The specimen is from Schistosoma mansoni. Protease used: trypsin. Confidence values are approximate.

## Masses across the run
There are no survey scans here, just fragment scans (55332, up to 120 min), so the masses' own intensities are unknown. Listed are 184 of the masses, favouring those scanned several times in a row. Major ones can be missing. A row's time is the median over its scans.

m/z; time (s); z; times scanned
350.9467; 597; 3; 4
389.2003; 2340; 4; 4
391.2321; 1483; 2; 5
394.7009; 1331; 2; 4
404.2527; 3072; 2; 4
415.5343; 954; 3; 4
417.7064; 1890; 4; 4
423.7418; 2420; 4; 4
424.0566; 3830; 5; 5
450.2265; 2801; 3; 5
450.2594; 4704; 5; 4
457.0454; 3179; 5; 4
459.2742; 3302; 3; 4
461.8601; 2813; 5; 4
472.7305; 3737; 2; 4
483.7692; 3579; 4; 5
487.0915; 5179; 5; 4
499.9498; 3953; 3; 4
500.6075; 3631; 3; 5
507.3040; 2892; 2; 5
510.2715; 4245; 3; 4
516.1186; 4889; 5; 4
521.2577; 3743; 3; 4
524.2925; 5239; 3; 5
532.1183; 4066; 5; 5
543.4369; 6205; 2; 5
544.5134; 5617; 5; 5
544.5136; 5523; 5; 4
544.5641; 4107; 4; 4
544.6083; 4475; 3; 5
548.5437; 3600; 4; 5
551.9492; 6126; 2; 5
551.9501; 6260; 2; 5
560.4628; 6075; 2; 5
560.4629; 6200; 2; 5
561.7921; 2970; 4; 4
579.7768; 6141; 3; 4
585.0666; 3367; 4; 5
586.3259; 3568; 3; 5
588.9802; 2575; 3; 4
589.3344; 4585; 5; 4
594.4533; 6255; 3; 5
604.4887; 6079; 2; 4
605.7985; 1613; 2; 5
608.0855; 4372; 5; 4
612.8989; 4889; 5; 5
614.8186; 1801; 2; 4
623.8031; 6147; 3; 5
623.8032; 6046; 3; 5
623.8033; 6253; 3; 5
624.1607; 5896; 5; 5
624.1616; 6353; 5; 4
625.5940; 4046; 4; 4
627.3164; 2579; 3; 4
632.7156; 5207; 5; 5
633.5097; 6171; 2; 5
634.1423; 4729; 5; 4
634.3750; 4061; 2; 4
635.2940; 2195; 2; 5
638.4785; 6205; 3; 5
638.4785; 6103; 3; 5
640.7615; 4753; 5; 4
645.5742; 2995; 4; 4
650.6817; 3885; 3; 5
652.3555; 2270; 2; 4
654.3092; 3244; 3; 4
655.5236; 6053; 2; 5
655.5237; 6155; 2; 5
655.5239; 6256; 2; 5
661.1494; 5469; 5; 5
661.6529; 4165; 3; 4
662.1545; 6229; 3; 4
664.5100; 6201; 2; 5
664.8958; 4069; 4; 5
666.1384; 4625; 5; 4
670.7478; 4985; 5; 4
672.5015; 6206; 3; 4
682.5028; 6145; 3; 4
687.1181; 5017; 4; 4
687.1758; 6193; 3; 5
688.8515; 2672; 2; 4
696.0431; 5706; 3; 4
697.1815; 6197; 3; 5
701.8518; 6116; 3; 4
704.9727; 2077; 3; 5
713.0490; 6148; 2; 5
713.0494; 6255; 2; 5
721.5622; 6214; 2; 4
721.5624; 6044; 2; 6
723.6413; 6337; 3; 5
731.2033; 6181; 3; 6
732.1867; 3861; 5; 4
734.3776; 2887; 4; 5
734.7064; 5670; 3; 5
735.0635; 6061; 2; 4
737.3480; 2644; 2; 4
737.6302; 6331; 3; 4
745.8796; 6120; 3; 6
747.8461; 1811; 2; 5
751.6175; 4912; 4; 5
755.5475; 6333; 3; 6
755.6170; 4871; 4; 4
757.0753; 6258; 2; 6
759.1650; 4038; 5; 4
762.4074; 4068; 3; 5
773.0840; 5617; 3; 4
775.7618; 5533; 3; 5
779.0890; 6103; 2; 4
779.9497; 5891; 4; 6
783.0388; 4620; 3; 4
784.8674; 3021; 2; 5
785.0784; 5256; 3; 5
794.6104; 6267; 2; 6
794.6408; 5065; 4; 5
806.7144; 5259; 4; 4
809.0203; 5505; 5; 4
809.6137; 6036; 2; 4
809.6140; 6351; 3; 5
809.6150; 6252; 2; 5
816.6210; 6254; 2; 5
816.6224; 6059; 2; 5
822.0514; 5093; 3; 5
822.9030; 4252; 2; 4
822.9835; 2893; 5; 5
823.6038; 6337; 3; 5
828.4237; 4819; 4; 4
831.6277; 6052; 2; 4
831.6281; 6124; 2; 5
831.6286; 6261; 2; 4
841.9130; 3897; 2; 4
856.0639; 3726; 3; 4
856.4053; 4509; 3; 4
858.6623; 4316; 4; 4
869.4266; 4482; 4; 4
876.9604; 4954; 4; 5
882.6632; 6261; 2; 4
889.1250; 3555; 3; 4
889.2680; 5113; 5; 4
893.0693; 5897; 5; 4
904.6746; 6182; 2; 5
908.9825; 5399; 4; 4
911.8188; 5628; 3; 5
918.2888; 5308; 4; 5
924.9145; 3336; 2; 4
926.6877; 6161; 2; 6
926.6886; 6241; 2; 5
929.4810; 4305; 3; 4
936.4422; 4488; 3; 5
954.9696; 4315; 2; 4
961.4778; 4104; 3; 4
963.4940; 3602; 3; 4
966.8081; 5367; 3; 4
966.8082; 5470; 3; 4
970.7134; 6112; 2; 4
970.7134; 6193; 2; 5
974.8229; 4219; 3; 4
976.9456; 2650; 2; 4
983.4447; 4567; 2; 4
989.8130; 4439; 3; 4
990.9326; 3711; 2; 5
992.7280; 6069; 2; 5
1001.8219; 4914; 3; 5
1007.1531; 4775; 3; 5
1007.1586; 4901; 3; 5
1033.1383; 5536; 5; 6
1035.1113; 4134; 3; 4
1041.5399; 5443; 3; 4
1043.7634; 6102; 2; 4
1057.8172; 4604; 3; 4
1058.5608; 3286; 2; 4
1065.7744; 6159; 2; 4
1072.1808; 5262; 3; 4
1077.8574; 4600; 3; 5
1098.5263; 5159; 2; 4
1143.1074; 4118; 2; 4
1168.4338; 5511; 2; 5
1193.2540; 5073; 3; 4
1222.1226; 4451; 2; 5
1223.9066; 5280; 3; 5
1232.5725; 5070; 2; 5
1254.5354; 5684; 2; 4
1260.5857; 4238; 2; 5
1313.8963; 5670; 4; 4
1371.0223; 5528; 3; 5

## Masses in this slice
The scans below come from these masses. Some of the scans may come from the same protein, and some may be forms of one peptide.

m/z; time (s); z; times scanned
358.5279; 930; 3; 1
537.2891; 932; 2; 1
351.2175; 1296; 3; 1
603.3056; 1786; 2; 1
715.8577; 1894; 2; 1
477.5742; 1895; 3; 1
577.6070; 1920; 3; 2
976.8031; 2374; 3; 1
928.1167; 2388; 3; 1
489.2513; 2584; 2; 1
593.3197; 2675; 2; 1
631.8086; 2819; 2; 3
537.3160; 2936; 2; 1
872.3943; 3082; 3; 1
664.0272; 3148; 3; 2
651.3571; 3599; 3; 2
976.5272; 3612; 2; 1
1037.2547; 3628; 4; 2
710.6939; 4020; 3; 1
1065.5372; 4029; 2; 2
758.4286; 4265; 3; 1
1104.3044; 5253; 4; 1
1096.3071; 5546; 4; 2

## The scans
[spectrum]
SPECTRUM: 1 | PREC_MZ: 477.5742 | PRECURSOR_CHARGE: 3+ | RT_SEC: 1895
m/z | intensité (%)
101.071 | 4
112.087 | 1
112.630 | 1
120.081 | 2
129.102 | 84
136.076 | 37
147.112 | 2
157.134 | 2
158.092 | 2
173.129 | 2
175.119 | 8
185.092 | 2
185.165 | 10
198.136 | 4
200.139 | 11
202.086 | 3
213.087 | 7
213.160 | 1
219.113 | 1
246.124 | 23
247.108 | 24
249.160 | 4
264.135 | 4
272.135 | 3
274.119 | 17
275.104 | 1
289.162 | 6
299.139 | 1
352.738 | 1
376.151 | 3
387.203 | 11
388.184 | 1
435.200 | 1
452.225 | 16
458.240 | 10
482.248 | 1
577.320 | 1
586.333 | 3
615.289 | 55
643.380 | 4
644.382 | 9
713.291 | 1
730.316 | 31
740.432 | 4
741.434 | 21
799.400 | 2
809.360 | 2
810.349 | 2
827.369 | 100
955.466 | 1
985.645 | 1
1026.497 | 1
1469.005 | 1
Peak labels: 827.369 (y6), 615.289 (y4), 136.076 (Imm-Y), 730.316 (y5), 274.119 (b2-H2O), 452.225 (y3), 387.203 (b3-H2O), 200.139 (internal-AK), 458.240 (b4-H2O), 175.119 (y1), 213.087 (internal-PD), 289.162 (y2), 264.135 (a2), 101.071 (a1), 272.135 (y2-NH3), 586.333 (b5-H2O), 376.151 (internal-PDY), 185.092 (internal-PD-CO), 158.092 (y1-NH3), 810.349 (y6-NH3), 809.360 (y6-H2O), 799.400 (b7-NH3), 435.200 (y3-NH3), 275.104 (b2-NH3), 955.466 (y7), 112.087 (Imm-R-NH3), 388.184 (b3-NH3), 1026.497 (y8), 713.291 (y5-NH3)
Top candidate: QYLAKPDYYNR 99%
Source protein: Basement membrane-specific heparan sulfate proteoglycan core protein (A0A5K4F322)

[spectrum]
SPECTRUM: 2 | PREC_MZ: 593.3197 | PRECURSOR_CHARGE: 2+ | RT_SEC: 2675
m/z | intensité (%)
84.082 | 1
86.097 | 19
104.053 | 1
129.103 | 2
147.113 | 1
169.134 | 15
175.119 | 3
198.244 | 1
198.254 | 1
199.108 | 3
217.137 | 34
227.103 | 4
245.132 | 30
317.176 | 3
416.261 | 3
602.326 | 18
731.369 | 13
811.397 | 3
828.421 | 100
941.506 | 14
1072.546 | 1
Peak labels: 828.421 (y7), 217.137 (a2), 245.132 (b2), 86.097 (Imm-L/I), 602.326 (y5), 941.506 (y8), 731.369 (y6), 227.103 (internal-PE), 199.108 (internal-PE-CO), 175.119 (y1), 811.397 (y7-NH3), 416.261 (y3), 1072.546 (y9), 104.053 (Imm-M)
Top candidate: IMIPEGEQLR 99%
Source protein: Basement membrane-specific heparan sulfate proteoglycan core protein (A0A5K4F322)

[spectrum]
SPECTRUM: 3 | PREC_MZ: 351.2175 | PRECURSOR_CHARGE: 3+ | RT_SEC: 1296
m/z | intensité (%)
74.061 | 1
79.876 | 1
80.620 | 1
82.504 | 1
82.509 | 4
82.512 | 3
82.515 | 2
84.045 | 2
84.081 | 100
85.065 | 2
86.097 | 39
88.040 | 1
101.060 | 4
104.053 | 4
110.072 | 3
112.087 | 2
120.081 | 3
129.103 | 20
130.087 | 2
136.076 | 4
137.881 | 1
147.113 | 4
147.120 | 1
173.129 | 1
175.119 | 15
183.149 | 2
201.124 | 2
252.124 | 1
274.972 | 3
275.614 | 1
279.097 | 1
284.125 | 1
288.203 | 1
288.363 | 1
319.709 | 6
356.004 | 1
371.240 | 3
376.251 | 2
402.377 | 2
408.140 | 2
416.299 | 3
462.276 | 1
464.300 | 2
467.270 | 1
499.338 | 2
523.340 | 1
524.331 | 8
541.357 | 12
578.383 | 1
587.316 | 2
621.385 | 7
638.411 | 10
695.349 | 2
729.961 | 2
Peak labels: 84.081 (Imm-K-NH3), 86.097 (Imm-L/I), 175.119 (y1), 541.357 (y4), 638.411 (y5), 524.331 (y4-NH3), 621.385 (y5-NH3), 319.709 (y5++), 112.087 (Imm-R-NH3), 464.300 (internal-PPIR), 376.251 (y6++), 462.276 (y8++), 88.040 (Imm-D), 284.125 (b3-NH3)
Top candidate: KGDIPPIRR 99%
Source protein: Basement membrane-specific heparan sulfate proteoglycan core protein (A0A5K4F322)

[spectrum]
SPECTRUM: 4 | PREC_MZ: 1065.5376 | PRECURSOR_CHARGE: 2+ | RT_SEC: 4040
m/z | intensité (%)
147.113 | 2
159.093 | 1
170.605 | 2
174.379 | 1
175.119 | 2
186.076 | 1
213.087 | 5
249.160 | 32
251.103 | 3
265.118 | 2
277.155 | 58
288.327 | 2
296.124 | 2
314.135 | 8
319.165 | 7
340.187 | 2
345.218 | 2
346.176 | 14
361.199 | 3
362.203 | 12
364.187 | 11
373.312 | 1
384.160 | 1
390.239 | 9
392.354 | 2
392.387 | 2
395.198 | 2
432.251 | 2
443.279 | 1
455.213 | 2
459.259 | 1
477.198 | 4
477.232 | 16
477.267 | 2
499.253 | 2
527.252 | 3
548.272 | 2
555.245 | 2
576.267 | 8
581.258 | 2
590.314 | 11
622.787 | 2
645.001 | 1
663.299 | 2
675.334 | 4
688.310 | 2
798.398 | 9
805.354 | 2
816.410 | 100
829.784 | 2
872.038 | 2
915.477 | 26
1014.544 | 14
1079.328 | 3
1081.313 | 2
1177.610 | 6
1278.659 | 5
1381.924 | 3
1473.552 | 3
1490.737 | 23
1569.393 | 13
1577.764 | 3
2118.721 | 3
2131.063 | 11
Peak labels: 816.410 (y8), 277.155 (b2), 249.160 (a2), 915.477 (y9), 1490.737 (y14), 477.232 (y5), 346.176 (internal-IYS-H2O), 1014.544 (y10), 362.203 (y4), 590.314 (y6), 364.187 (internal-IYS), 390.239 (b3), 798.398 (y8-H2O), 314.135 (internal-PDT), 576.267 (internal-PDTYV), 1177.610 (y11), 1278.659 (y12), 213.087 (internal-PD), 675.334 (internal-PDTYVV), 477.198 (internal-PDTY), 527.252 (internal-YIYS), 1577.764 (y15), 251.103 (internal-YS), 147.113 (y1), 455.213 (internal-PELD), 296.124 (internal-PDT-H2O), 340.187 (internal-PEL), 265.118 (internal-TY), 459.259 (internal-YVVP)
Top candidate: LYIYSPDTYVVPELDGSAK 99%
Source protein: Basement membrane-specific heparan sulfate proteoglycan core protein (A0A5K4F322)

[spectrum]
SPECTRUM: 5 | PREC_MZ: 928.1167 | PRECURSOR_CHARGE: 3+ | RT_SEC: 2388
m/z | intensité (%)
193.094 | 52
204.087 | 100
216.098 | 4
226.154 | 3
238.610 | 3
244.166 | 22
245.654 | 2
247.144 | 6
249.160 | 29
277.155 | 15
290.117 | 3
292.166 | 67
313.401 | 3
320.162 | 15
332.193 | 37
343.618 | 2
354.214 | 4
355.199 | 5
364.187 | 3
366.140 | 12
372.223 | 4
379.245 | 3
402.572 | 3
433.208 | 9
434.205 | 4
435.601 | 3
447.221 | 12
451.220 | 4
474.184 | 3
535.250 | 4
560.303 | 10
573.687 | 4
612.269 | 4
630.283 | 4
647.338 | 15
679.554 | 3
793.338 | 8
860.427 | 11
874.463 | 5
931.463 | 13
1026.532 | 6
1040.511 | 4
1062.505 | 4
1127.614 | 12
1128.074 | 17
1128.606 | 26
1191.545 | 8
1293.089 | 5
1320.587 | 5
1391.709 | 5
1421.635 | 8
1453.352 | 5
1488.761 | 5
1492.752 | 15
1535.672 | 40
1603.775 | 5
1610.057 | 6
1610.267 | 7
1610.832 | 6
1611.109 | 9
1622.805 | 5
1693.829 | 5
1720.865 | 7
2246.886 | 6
Peak labels: 204.087 (oxonium HexNAc), 332.193 (y3), 249.160 (a2), 1128.074 (Y1++), 1492.752 (b14), 647.338 (y6), 277.155 (b2), 447.221 (y4), 366.140 (oxonium HexHexNAc), 560.303 (y5), 433.208 (b4-H2O), 1720.865 (b16), 1026.532 (Y0++), 1488.761 (y14), 874.463 (y8), 451.220 (b4), 364.187 (b3)
Top candidate: IYSSLAQTDKAN[Glycan:HexNAc2Hex2]LSLDGQK 90%
Source protein: Basement membrane-specific heparan sulfate proteoglycan core protein (A0A5K4F322)

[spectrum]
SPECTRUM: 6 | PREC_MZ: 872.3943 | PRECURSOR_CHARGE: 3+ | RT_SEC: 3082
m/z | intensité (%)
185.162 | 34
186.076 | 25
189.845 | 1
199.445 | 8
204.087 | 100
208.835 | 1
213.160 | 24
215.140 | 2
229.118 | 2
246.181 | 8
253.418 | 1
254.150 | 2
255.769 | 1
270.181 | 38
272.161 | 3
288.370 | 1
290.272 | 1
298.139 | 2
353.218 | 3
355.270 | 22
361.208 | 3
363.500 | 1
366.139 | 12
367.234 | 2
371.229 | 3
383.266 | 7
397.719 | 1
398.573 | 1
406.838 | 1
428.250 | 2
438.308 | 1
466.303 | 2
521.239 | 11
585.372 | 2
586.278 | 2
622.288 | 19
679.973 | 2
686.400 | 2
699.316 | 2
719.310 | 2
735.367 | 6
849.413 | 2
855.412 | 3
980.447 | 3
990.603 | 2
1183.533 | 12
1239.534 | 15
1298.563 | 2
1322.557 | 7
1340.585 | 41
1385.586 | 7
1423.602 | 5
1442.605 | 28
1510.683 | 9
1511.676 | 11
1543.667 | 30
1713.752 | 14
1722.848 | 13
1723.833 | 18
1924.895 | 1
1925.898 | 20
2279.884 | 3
Peak labels: nothing assigned
Top candidate: unknown

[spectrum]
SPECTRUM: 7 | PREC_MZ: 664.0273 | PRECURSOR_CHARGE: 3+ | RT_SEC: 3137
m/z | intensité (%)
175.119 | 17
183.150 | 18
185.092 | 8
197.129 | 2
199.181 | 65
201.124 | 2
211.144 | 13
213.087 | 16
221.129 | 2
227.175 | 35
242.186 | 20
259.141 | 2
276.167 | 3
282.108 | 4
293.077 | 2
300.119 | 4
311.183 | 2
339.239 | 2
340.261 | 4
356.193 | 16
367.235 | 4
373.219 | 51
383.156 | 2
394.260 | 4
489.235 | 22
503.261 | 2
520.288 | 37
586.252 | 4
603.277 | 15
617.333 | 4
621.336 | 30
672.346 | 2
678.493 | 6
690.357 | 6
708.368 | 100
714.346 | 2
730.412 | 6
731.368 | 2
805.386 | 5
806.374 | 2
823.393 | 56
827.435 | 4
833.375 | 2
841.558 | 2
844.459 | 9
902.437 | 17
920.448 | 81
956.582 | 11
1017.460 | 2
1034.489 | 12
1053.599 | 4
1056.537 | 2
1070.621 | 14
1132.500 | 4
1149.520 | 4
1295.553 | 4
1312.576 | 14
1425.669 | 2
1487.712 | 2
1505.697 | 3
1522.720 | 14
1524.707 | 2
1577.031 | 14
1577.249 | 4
Peak labels: 708.368 (y6), 920.448 (y8), 199.181 (a2), 823.393 (y7), 373.219 (y3), 520.288 (y4), 227.175 (b2), 621.336 (y5), 489.235 (internal-PIYD), 242.186 (internal-LK), 183.150 (internal-PI-CO), 902.437 (y8-H2O), 175.119 (y1), 356.193 (y3-NH3), 213.087 (internal-PD), 603.277 (internal-PIYDN), 1070.621 (b9), 1312.576 (y11), 1522.720 (y13), 211.144 (internal-PI), 1034.489 (y9), 956.582 (b8), 185.092 (internal-PD-CO), 678.493 (b6), 690.357 (y6-H2O), 805.386 (y7-H2O), 300.119 (internal-PDS), 1053.599 (b9-NH3), 1132.500 (y10-NH3), 1295.553 (y11-NH3), 340.261 (b3), 282.108 (internal-PDS-H2O), 1149.520 (y10), 1505.697 (y13-NH3), 276.167 (y2), 806.374 (y7-NH3), 841.558 (b7), 1017.460 (y9-NH3), 1425.669 (y12), 259.141 (y2-NH3), 339.239 (internal-LKP), 503.261 (y4-NH3)
Top candidate: IILKPIYDNPDSTFPTR 99%
Source protein: Basement membrane-specific heparan sulfate proteoglycan core protein (A0A5K4F322)

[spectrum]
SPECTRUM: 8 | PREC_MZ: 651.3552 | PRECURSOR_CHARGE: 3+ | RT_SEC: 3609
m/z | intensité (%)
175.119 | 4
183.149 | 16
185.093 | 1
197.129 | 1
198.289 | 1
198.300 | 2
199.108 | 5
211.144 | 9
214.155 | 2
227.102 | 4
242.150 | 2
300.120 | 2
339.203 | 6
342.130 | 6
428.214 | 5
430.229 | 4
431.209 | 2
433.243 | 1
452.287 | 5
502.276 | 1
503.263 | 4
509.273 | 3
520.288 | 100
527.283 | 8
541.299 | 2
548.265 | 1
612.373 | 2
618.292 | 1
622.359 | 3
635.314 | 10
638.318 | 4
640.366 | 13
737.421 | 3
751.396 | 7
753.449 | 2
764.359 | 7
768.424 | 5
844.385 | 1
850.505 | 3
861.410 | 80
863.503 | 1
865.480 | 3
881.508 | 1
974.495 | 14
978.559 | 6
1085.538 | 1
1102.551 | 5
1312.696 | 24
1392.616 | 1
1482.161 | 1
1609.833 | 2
Peak labels: 520.288 (y4), 861.410 (y7), 1312.696 (y11), 183.149 (a2), 974.495 (y8), 640.366 (b6), 635.314 (y5), 211.144 (b2), 527.283 (internal-PSDKV), 764.359 (y6), 339.203 (internal-PIQ), 342.130 (internal-PED), 978.559 (b9), 428.214 (internal-PSDK), 199.108 (internal-PE-CO), 1102.551 (y9), 452.287 (internal-PIQL), 430.229 (internal-SDKV), 175.119 (y1), 503.263 (y4-NH3), 227.102 (internal-PE), 737.421 (b7), 622.359 (b6-H2O), 850.505 (b8), 431.209 (y7++), 541.299 (b5), 300.120 (internal-PSD), 242.150 (internal-IQ), 612.373 (a6), 214.155 (internal-IQ-CO), 185.093 (internal-PS), 844.385 (y7-NH3), 197.129 (internal-VP), 502.276 (y4-H2O), 618.292 (y5-NH3)
Top candidate: LPSDKVPIQLPEDPFTR 99%
Source protein: Basement membrane-specific heparan sulfate proteoglycan core protein (A0A5K4F322)

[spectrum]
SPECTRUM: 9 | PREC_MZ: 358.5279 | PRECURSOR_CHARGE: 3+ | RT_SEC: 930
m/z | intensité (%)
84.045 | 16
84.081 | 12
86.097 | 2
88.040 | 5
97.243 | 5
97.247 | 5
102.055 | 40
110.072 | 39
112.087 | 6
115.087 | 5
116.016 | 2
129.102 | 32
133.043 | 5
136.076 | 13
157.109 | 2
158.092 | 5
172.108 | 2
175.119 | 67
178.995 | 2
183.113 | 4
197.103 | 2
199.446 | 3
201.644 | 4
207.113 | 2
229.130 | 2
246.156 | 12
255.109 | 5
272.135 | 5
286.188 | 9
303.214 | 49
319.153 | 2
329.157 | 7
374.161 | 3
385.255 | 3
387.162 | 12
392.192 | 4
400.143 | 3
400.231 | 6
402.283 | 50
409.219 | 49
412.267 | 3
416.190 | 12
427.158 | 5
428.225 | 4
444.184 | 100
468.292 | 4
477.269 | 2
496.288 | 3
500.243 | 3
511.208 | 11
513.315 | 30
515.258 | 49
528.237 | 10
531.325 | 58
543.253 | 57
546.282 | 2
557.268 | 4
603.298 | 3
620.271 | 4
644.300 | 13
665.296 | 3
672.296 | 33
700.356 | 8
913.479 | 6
Peak labels: 444.184 (b4), 175.119 (y1), 531.325 (y4), 543.253 (b5), 402.283 (y3), 515.258 (a5), 303.214 (y2), 102.055 (Imm-E), 672.296 (b6), 513.315 (y4-H2O), 84.045 (Imm-E-H2O), 644.300 (a6), 387.162 (b3), 84.081 (Imm-K-NH3), 416.190 (a4), 286.188 (y2-NH3), 329.157 (internal-RDG), 112.087 (Imm-R-NH3), 272.135 (b2), 255.109 (b2-NH3), 88.040 (a1), 427.158 (b4-NH3), 158.092 (y1-NH3), 201.644 (y3++), 428.225 (internal-RDGV), 385.255 (y3-NH3), 157.109 (y1-H2O)
Top candidate: DRDGVEVKR 99%
Source protein: Basement membrane-specific heparan sulfate proteoglycan core protein (A0A5K4F322)

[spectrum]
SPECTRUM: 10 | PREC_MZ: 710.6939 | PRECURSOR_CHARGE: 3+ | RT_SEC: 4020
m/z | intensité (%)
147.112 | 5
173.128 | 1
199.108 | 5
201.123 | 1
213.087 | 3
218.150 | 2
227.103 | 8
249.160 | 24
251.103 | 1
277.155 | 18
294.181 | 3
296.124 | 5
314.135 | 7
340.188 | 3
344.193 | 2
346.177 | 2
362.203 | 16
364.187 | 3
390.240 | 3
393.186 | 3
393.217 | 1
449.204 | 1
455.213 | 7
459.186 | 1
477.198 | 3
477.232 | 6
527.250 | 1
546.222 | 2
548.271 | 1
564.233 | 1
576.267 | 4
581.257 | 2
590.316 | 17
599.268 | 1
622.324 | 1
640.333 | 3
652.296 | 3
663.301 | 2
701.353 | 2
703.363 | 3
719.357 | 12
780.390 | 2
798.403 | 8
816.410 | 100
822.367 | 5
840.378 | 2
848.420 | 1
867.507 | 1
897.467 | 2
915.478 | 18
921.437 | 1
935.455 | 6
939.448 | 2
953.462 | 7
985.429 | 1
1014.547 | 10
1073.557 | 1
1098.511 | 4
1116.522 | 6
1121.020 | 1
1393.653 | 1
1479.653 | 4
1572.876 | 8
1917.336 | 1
The same neutral mass as scan 4, in a different charge state and at about the same time. The peaks in common include that scan's b3, y1, y4, y5, y6, y8, y9 and y10.
Peak labels: 816.410 (y8), 249.160 (a2), 277.155 (b2), 915.478 (y9), 590.316 (y6), 362.203 (y4), 719.357 (y7), 1014.547 (y10), 798.403 (y8-H2O), 227.103 (internal-PE), 455.213 (internal-PELD), 314.135 (internal-PDT), 953.462 (b8), 1116.522 (b9), 935.455 (b8-H2O), 477.232 (y5), 296.124 (internal-PDT-H2O), 147.112 (y1), 199.108 (internal-PE-CO), 1098.511 (b9-H2O), 576.267 (internal-PDTYV), 390.240 (b3), 340.188 (internal-PEL), 364.187 (internal-IYS), 477.198 (internal-PDTY), 640.333 (b5), 213.087 (internal-PD), 701.353 (y7-H2O), 346.177 (internal-IYS-H2O), 344.193 (y4-H2O), 780.390 (y15-H2O++), 897.467 (y9-H2O), 218.150 (y2), 622.324 (b5-H2O), 527.250 (internal-YIYS), 201.123 (y2-NH3), 599.268 (internal-PELDGS), 251.103 (internal-YS)
Top candidate: LYIYSPDTYVVPELDGSAK 99%
Source protein: Basement membrane-specific heparan sulfate proteoglycan core protein (A0A5K4F322)

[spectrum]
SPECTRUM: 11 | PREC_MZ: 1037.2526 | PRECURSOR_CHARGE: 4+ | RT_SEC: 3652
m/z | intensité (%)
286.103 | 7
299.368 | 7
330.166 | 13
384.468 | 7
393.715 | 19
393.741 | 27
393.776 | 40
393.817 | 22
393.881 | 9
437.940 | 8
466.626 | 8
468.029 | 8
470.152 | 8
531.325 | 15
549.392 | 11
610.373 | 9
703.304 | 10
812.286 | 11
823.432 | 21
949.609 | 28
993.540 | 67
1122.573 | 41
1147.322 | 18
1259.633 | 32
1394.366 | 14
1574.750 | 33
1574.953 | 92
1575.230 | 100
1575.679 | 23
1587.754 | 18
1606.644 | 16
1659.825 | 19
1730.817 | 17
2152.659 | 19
Peak labels: 993.540 (y9), 1122.573 (y10), 1259.633 (y11), 823.432 (y7), 1587.754 (y14), 531.325 (y5), 330.166 (b3)
Top candidate: TLDSDSTLPEGTSQDKTNLNIWAAAEQHEGIYEGTVVR 60%
Source protein: Basement membrane-specific heparan sulfate proteoglycan core protein (A0A5K4F322), if the peptide is right

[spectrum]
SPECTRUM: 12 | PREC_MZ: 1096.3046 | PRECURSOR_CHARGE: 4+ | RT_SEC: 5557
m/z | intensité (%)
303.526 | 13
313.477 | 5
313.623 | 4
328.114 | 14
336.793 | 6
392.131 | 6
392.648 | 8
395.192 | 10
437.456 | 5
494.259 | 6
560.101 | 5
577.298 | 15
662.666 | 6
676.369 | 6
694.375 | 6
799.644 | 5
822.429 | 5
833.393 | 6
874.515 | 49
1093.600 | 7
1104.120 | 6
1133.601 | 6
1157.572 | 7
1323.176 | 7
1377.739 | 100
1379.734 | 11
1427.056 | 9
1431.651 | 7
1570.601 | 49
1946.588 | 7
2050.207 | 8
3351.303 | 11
Peak labels: 1377.739 (y11), 874.515 (y7), 328.114 (internal-PDD), 395.192 (internal-PPAE), 494.259 (internal-PPAEV), 392.131 (b3), 1133.601 (y9)
Top candidate: MMEPVIIATEADEITPDDIINPPAEVTVPFMQPYIVQVR 60%
Source protein: Basement membrane-specific heparan sulfate proteoglycan core protein (A0A5K4F322), if the peptide is right

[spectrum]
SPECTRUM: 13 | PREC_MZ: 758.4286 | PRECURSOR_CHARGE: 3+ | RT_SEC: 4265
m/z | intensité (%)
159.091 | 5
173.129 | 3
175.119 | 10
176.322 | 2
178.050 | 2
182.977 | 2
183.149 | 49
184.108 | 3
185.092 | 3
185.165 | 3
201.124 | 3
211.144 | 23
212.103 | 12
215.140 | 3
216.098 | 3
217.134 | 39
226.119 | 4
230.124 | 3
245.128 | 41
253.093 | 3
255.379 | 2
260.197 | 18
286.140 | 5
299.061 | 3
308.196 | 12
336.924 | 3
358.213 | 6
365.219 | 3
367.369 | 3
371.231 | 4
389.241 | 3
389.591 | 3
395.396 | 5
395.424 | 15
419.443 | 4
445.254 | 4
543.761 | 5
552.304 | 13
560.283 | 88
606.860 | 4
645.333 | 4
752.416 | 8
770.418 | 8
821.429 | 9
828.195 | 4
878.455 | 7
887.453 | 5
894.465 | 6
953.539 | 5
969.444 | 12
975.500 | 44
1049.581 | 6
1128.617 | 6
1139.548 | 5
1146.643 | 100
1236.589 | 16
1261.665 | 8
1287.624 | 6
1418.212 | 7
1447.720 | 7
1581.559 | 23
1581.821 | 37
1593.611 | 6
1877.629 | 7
Peak labels: 1146.643 (y10), 560.283 (internal-PPIHD), 245.128 (b2), 217.134 (a2), 260.197 (y2), 552.304 (y4), 308.196 (internal-PLP), 1261.665 (y11), 752.416 (y6), 358.213 (b3), 1049.581 (y9), 371.231 (y3-H2O), 445.254 (internal-PPIH), 389.241 (y3)
Top candidate: FPLPIPPIHDPPSLTVYEIK 90%
Source protein: Basement membrane-specific heparan sulfate proteoglycan core protein (A0A5K4F322)

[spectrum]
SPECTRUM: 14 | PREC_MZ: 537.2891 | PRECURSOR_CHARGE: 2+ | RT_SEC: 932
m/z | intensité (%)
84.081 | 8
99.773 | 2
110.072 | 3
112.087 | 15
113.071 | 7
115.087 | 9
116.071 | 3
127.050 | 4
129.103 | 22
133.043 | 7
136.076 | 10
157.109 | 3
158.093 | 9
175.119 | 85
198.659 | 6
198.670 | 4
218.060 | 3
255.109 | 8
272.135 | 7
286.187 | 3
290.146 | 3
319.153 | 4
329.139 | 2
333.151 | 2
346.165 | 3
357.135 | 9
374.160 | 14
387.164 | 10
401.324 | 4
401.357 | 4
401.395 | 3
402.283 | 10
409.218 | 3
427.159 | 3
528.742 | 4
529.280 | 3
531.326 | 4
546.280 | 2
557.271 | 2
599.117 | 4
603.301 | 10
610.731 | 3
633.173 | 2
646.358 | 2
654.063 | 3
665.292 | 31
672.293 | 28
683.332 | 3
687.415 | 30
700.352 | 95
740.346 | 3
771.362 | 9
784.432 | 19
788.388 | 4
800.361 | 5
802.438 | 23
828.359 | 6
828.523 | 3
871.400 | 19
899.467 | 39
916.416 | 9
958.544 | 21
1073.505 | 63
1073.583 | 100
Same neutral mass as scan 9, in a different charge state and at about the same time. Shared peaks include scan 9's b2, b3, b6, y1, y3 and y4.
Peak labels: 175.119 (y1), 899.467 (b8), 687.415 (y6), 672.293 (b6), 802.438 (y7), 958.544 (y8), 784.432 (y7-H2O), 112.087 (Imm-R-NH3), 402.283 (y3), 387.164 (b3), 771.362 (b7), 158.093 (y1-NH3), 255.109 (b2-NH3), 84.081 (Imm-K-NH3), 272.135 (b2), 531.326 (y4), 427.159 (b4-NH3), 157.109 (y1-H2O), 286.187 (y2-NH3)
Top candidate: DRDGVEVKR 99%
Source protein: Basement membrane-specific heparan sulfate proteoglycan core protein (A0A5K4F322)

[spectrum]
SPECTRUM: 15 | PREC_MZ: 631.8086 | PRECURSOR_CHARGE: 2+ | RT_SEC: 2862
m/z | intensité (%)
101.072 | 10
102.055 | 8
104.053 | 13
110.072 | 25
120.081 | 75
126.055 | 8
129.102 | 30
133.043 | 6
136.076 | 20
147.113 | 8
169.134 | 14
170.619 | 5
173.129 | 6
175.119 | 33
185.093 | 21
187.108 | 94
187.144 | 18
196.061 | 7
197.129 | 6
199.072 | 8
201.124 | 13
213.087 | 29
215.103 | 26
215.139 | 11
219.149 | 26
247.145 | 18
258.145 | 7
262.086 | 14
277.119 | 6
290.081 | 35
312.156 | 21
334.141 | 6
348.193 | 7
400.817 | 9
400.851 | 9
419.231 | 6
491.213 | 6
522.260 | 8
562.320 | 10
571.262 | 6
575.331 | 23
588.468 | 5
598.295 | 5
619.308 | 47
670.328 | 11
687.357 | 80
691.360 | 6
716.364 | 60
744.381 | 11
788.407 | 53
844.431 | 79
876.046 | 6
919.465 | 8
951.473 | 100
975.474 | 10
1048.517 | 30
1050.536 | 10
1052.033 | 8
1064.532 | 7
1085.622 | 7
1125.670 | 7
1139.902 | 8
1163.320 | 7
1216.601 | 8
Peak labels: 951.473 (y7), 687.357 (y5), 788.407 (y6), 175.119 (y1), 213.087 (b2), 185.093 (a2), 312.156 (b3), 136.076 (Imm-Y), 670.328 (y5-NH3), 101.072 (Imm-Q), 1050.536 (y8)
Top candidate: DPVYTPQWTR 90%
Source protein: Basement membrane-specific heparan sulfate proteoglycan core protein (A0A5K4F322)

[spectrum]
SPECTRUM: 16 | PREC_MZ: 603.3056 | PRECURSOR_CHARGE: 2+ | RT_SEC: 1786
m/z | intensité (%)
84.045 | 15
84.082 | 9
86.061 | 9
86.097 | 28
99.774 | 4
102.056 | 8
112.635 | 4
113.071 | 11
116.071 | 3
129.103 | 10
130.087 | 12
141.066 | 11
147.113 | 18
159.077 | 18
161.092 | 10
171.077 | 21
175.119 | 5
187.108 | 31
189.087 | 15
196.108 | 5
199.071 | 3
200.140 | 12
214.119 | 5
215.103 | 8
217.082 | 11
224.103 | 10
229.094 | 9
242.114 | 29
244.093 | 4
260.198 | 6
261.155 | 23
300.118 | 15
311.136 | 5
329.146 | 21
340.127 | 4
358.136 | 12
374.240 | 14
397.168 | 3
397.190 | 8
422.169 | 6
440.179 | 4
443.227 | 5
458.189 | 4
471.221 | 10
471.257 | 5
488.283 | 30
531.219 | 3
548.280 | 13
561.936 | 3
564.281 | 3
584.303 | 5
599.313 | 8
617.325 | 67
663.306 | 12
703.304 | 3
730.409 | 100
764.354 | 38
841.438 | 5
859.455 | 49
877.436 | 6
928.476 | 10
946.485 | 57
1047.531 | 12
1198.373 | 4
Peak labels: 730.409 (y6), 617.325 (y5), 946.485 (y8), 859.455 (y7), 488.283 (y4), 242.114 (b3-H2O), 86.097 (Imm-L/I), 329.146 (b4-H2O), 171.077 (internal-TS-H2O), 159.077 (b2), 147.113 (y1), 189.087 (internal-TS), 84.045 (Imm-E-H2O), 374.240 (y3), 358.136 (internal-ENN), 130.087 (y1-NH3), 1047.531 (y9), 217.082 (internal-SE), 141.066 (b2-H2O), 161.092 (internal-TS-CO), 928.476 (y8-H2O), 129.103 (y1-H2O), 471.221 (internal-IENN), 229.094 (internal-NN), 84.082 (Imm-K-NH3), 102.056 (Imm-E), 599.313 (y5-H2O), 260.198 (y2), 471.257 (y4-NH3), 841.438 (y7-H2O), 340.127 (internal-ENN-H2O), 458.189 (b5-H2O), 244.093 (internal-EN), 199.071 (internal-SE-H2O)
Top candidate: GTTSEIENNIK 99%
Source protein: Basement membrane-specific heparan sulfate proteoglycan core protein (A0A5K4F322)
Apparently also in the isolation window: DVNLTDSNATR, charge 2, m/z 603.29; its peaks: 175.119 (y1), 215.103 (b2), 548.280 (y5), 663.306 (y6), 764.354 (y7), 877.436 (y8)

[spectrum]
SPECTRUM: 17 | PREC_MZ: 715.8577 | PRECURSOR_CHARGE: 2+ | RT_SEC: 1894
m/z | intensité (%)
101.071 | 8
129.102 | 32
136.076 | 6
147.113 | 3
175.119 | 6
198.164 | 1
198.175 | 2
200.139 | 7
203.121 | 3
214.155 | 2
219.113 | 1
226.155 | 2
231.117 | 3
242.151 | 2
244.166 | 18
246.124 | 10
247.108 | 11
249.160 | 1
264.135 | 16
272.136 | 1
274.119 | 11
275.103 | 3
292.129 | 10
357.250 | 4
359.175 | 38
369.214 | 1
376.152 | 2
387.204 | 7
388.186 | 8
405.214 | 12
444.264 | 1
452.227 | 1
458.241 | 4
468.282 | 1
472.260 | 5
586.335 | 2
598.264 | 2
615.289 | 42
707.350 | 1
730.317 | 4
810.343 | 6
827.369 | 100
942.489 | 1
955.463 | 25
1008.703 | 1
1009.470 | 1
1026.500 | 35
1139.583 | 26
The same neutral mass as scan 1, in a different charge state and at about the same time. Shared peaks include that scan's y1, y3, y4, y5, y6, y7 and y8.
Peak labels: 827.369 (y6), 615.289 (y4), 1026.500 (y8), 1139.583 (y9), 955.463 (y7), 264.135 (a2), 405.214 (b3), 274.119 (b2-H2O), 292.129 (b2), 101.071 (a1), 388.186 (b3-NH3), 200.139 (internal-AK), 387.204 (b3-H2O), 810.343 (y6-NH3), 175.119 (y1), 136.076 (Imm-Y), 458.241 (b4-H2O), 730.317 (y5), 275.103 (b2-NH3), 226.155 (internal-KP), 376.152 (internal-PDY), 586.335 (b5-H2O), 598.264 (y4-NH3), 452.227 (y3), 707.350 (precursor-NH3++), 272.136 (y2-NH3), 1009.470 (y8-NH3)
Top candidate: QYLAKPDYYNR 99%
Source protein: Basement membrane-specific heparan sulfate proteoglycan core protein (A0A5K4F322)

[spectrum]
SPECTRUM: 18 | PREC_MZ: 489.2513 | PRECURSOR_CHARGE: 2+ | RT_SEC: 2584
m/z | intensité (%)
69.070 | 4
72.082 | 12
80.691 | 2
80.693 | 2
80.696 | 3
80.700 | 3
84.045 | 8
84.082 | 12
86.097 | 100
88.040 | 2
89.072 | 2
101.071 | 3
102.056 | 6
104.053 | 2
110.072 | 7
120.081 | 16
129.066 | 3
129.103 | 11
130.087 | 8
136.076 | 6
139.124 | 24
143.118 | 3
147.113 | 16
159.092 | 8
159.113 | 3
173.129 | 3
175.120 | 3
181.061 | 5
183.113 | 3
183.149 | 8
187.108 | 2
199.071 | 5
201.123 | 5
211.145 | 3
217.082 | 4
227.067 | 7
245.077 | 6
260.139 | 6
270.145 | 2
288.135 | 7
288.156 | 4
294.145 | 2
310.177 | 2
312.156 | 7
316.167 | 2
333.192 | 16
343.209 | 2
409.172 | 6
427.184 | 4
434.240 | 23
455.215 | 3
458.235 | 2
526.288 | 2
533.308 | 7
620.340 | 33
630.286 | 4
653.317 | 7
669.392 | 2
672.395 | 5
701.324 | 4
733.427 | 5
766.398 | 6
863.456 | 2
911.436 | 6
Peak labels: 86.097 (Imm-L/I), 620.340 (y5), 434.240 (y3), 147.113 (y1), 333.192 (y2), 72.082 (Imm-V), 84.082 (Imm-K-NH3), 129.103 (y1-H2O), 159.092 (Imm-W), 84.045 (Imm-E-H2O), 130.087 (y1-NH3), 288.135 (internal-TW), 227.067 (b2-H2O), 533.308 (y4), 260.139 (internal-TW-CO), 102.056 (a1), 245.077 (b2), 201.123 (internal-IS), 733.427 (y6), 217.082 (a2), 288.156 (internal-SVT), 427.184 (b4-H2O), 173.129 (internal-IS-CO), 159.113 (internal-SV-CO), 183.113 (internal-IS-H2O), 187.108 (internal-SV), 316.167 (y2-NH3), 88.040 (Imm-D), 270.145 (internal-SVT-H2O)
Top candidate: EDISVTWK 99%
Source protein: Basement membrane-specific heparan sulfate proteoglycan core protein (A0A5K4F322)

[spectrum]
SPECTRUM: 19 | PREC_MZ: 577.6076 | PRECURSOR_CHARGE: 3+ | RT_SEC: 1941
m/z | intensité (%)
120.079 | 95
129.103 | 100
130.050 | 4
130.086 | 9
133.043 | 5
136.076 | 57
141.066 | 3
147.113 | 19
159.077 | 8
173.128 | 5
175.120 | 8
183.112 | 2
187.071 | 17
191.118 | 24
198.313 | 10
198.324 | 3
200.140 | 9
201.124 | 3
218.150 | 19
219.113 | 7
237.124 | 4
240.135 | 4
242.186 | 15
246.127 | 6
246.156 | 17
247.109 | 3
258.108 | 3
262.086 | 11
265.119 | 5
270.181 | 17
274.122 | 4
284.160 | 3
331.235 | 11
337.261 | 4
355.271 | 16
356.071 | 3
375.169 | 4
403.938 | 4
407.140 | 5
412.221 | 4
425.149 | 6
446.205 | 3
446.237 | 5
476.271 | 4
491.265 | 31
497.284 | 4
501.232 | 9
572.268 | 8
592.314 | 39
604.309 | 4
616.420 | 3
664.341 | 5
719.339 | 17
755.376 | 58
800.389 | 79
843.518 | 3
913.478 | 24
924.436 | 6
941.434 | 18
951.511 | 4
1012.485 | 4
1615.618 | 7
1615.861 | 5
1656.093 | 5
Peak labels: 129.103 (y1-H2O), 120.079 (Imm-F), 755.376 (y6), 136.076 (Imm-Y), 592.314 (y5), 491.265 (y4), 191.118 (a2), 147.113 (y1), 218.150 (y2), 941.434 (y8), 719.339 (b6), 187.071 (internal-DA), 262.086 (internal-TC[Carbamidomethyl]), 331.235 (y3), 200.140 (y2-H2O), 501.232 (internal-KQED), 130.086 (y1-NH3), 159.077 (internal-DA-CO), 219.113 (b2), 425.149 (internal-YTC[Carbamidomethyl]), 246.127 (internal-C[Carbamidomethyl]I-CO), 133.043 (Imm-C(cam)), 407.140 (internal-YTC[Carbamidomethyl]-H2O), 265.119 (internal-YT), 375.169 (internal-TC[Carbamidomethyl]I), 1012.485 (y9), 237.124 (internal-YT-CO), 604.309 (b5), 274.122 (internal-C[Carbamidomethyl]I), 258.108 (internal-QE), 446.205 (internal-TC[Carbamidomethyl]IA), 247.109 (internal-YT-H2O), 201.124 (y2-NH3)
Top candidate: FAKQEDAGEYTC[Carbamidomethyl]IAK 99%
Source protein: Basement membrane-specific heparan sulfate proteoglycan core protein (A0A5K4F322)

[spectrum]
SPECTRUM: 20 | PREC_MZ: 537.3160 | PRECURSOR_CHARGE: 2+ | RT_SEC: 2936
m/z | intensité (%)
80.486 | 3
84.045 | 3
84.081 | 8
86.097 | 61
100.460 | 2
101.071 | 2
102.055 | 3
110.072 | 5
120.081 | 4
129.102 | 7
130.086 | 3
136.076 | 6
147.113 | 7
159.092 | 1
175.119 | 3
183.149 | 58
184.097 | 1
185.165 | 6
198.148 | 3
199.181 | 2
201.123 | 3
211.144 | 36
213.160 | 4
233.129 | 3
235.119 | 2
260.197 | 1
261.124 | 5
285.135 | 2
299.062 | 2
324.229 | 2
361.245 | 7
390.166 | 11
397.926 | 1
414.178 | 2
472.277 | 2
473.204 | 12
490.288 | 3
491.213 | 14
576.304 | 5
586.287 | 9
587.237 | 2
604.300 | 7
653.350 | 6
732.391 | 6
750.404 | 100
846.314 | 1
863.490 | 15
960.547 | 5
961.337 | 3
Peak labels: 750.404 (y6), 86.097 (Imm-L/I), 183.149 (a2), 211.144 (b2), 863.490 (y7), 491.213 (internal-PYET), 390.166 (internal-PYE), 84.081 (Imm-K-NH3), 129.102 (y1-H2O), 604.300 (internal-PYETI), 361.245 (y3), 147.113 (y1), 136.076 (Imm-Y), 653.350 (y5), 732.391 (y6-H2O), 261.124 (internal-PY), 960.547 (y8), 490.288 (y4), 130.086 (y1-NH3), 233.129 (internal-PY-CO), 102.055 (Imm-E), 84.045 (Imm-E-H2O), 472.277 (y4-H2O), 324.229 (b3), 260.197 (y2)
Top candidate: LPIPYETIK 99%
Source protein: Basement membrane-specific heparan sulfate proteoglycan core protein (A0A5K4F322)

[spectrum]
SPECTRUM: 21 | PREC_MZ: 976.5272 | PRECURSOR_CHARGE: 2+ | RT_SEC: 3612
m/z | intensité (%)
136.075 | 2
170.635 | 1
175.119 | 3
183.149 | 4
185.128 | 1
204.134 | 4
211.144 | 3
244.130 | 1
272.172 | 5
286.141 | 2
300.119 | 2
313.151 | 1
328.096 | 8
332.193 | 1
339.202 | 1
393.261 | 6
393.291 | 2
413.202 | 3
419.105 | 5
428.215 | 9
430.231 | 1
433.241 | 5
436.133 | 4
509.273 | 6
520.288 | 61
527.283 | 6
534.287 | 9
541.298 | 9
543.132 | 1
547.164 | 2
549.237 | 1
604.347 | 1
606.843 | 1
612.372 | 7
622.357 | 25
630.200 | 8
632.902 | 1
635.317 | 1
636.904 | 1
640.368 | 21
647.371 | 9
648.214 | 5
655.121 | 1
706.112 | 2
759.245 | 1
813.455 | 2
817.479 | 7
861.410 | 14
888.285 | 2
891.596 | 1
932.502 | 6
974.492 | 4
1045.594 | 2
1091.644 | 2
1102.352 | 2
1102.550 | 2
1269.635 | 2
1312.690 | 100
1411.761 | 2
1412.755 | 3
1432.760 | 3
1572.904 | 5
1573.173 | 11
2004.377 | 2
Same neutral mass as scan 8, in a different charge state and at about the same time. Recurring here: scan 8's b6, y1, y4, y5, y7, y8, y9 and y11.
Peak labels: 1312.690 (y11), 520.288 (y4), 622.357 (b6-H2O), 640.368 (b6), 861.410 (y7), 541.298 (b5), 428.215 (internal-PSDK), 612.372 (a6), 527.283 (internal-PSDKV), 183.149 (a2), 974.492 (y8), 211.144 (b2), 413.202 (b4), 1432.760 (b13), 175.119 (y1), 1412.755 (y12 isotope), 300.119 (internal-PSD), 1411.761 (y12), 1091.644 (b10), 1102.550 (y9), 244.130 (internal-DK), 339.202 (internal-PIQ), 635.317 (y5), 430.231 (internal-SDKV)
Top candidate: LPSDKVPIQLPEDPFTR 99%
Source protein: Basement membrane-specific heparan sulfate proteoglycan core protein (A0A5K4F322)

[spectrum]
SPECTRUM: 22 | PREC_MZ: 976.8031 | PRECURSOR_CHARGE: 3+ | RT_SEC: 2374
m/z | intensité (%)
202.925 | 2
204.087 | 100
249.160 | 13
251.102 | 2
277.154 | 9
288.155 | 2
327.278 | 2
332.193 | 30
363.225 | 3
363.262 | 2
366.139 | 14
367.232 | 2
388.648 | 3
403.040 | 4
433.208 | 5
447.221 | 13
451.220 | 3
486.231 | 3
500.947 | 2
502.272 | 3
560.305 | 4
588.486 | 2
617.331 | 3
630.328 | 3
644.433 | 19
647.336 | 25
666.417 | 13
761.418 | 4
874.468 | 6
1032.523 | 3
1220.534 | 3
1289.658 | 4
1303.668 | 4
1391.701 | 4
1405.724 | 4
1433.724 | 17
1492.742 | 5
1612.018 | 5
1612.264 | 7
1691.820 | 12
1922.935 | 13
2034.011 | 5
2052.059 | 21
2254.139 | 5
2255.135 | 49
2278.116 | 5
Peak labels: 204.087 (oxonium HexNAc), 2255.135 (Y1), 332.193 (y3), 647.336 (y6), 2052.059 (Y0), 366.139 (oxonium HexHexNAc), 249.160 (a2), 447.221 (y4), 277.154 (b2), 874.468 (y8), 1492.742 (b14), 433.208 (b4-H2O), 560.305 (y5), 1289.658 (y12), 1405.724 (b13), 617.331 (b6-H2O), 451.220 (b4), 288.155 (internal-SSL), 251.102 (internal-YS)
Top candidate: IYSSLAQTDKANLSLDGQK with an N-glycan of about 876 Da, composition not settled 90%
Source protein: Basement membrane-specific heparan sulfate proteoglycan core protein (A0A5K4F322)

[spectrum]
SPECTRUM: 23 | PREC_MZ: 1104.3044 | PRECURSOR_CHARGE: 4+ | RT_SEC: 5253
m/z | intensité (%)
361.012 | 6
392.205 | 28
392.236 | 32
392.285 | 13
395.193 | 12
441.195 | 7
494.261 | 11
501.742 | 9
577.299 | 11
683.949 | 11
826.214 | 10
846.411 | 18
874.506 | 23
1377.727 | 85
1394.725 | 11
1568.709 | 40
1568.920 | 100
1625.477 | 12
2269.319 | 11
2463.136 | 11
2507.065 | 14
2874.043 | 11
Peak labels: 1377.727 (y11), 874.506 (y7), 846.411 (b7), 395.193 (internal-PPAE), 494.261 (internal-PPAEV), 441.195 (internal-PDDI)
Top candidate: M[Oxidation]M[Oxidation]EPVIIATEADEITPDDIINPPAEVTVPFMQPYIVQVR 60%
Source protein: Basement membrane-specific heparan sulfate proteoglycan core protein (A0A5K4F322), if the peptide is right

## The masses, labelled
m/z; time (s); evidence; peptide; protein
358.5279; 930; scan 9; DRDGVEVKR; Basement membrane-specific heparan sulfate proteoglycan core protein (A0A5K4F322)
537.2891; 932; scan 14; DRDGVEVKR; Basement membrane-specific heparan sulfate proteoglycan core protein (A0A5K4F322)
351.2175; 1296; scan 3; KGDIPPIRR; Basement membrane-specific heparan sulfate proteoglycan core protein (A0A5K4F322)
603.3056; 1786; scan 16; GTTSEIENNIK; Basement membrane-specific heparan sulfate proteoglycan core protein (A0A5K4F322)
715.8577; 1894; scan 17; QYLAKPDYYNR; Basement membrane-specific heparan sulfate proteoglycan core protein (A0A5K4F322)
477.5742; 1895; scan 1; QYLAKPDYYNR; Basement membrane-specific heparan sulfate proteoglycan core protein (A0A5K4F322)
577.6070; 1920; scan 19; FAKQEDAGEYTC[Carbamidomethyl]IAK; Basement membrane-specific heparan sulfate proteoglycan core protein (A0A5K4F322)
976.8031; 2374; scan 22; IYSSLAQTDKANLSLDGQK plus an N-glycan near 876 Da; its composition is open; Basement membrane-specific heparan sulfate proteoglycan core protein (A0A5K4F322)
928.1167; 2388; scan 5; IYSSLAQTDKAN[Glycan:HexNAc2Hex2]LSLDGQK; Basement membrane-specific heparan sulfate proteoglycan core protein (A0A5K4F322)
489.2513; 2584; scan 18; EDISVTWK; Basement membrane-specific heparan sulfate proteoglycan core protein (A0A5K4F322)
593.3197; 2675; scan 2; IMIPEGEQLR; Basement membrane-specific heparan sulfate proteoglycan core protein (A0A5K4F322)
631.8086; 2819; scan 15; DPVYTPQWTR; Basement membrane-specific heparan sulfate proteoglycan core protein (A0A5K4F322)
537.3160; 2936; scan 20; LPIPYETIK; Basement membrane-specific heparan sulfate proteoglycan core protein (A0A5K4F322)
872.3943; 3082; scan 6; not assigned; -
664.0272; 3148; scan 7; IILKPIYDNPDSTFPTR; Basement membrane-specific heparan sulfate proteoglycan core protein (A0A5K4F322)
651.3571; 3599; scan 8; LPSDKVPIQLPEDPFTR; Basement membrane-specific heparan sulfate proteoglycan core protein (A0A5K4F322)
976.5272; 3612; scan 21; LPSDKVPIQLPEDPFTR; Basement membrane-specific heparan sulfate proteoglycan core protein (A0A5K4F322)
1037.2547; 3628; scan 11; TLDSDSTLPEGTSQDKTNLNIWAAAEQHEGIYEGTVVR (uncertain); Basement membrane-specific heparan sulfate proteoglycan core protein (A0A5K4F322), if the peptide is right
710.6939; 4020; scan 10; LYIYSPDTYVVPELDGSAK; Basement membrane-specific heparan sulfate proteoglycan core protein (A0A5K4F322)
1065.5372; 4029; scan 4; LYIYSPDTYVVPELDGSAK; Basement membrane-specific heparan sulfate proteoglycan core protein (A0A5K4F322)
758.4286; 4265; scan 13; FPLPIPPIHDPPSLTVYEIK; Basement membrane-specific heparan sulfate proteoglycan core protein (A0A5K4F322)
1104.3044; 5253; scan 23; M[Oxidation]M[Oxidation]EPVIIATEADEITPDDIINPPAEVTVPFMQPYIVQVR (uncertain); Basement membrane-specific heparan sulfate proteoglycan core protein (A0A5K4F322), if the peptide is right
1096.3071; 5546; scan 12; MMEPVIIATEADEITPDDIINPPAEVTVPFMQPYIVQVR (uncertain); Basement membrane-specific heparan sulfate proteoglycan core protein (A0A5K4F322), if the peptide is right

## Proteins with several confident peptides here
- Scans 1, 2, 3, 4, 5, 7, 8, 9, 10, 13, 14, 15, 16, 17, 18, 19, 20, 21 and 22: 14 peptides of Basement membrane-specific heparan sulfate proteoglycan core protein (A0A5K4F322). These scans cover residues 1713-1723, 1739-1753, 1788-1807, 1858-1866, 1880-1889, 1934-1941, 1998-2006, 2123-2139, 2180-2188, 2225-2270, 2288-2298 and 2303-2321 of its 6807 residues. Scans 11, 12 and 23 may belong here too.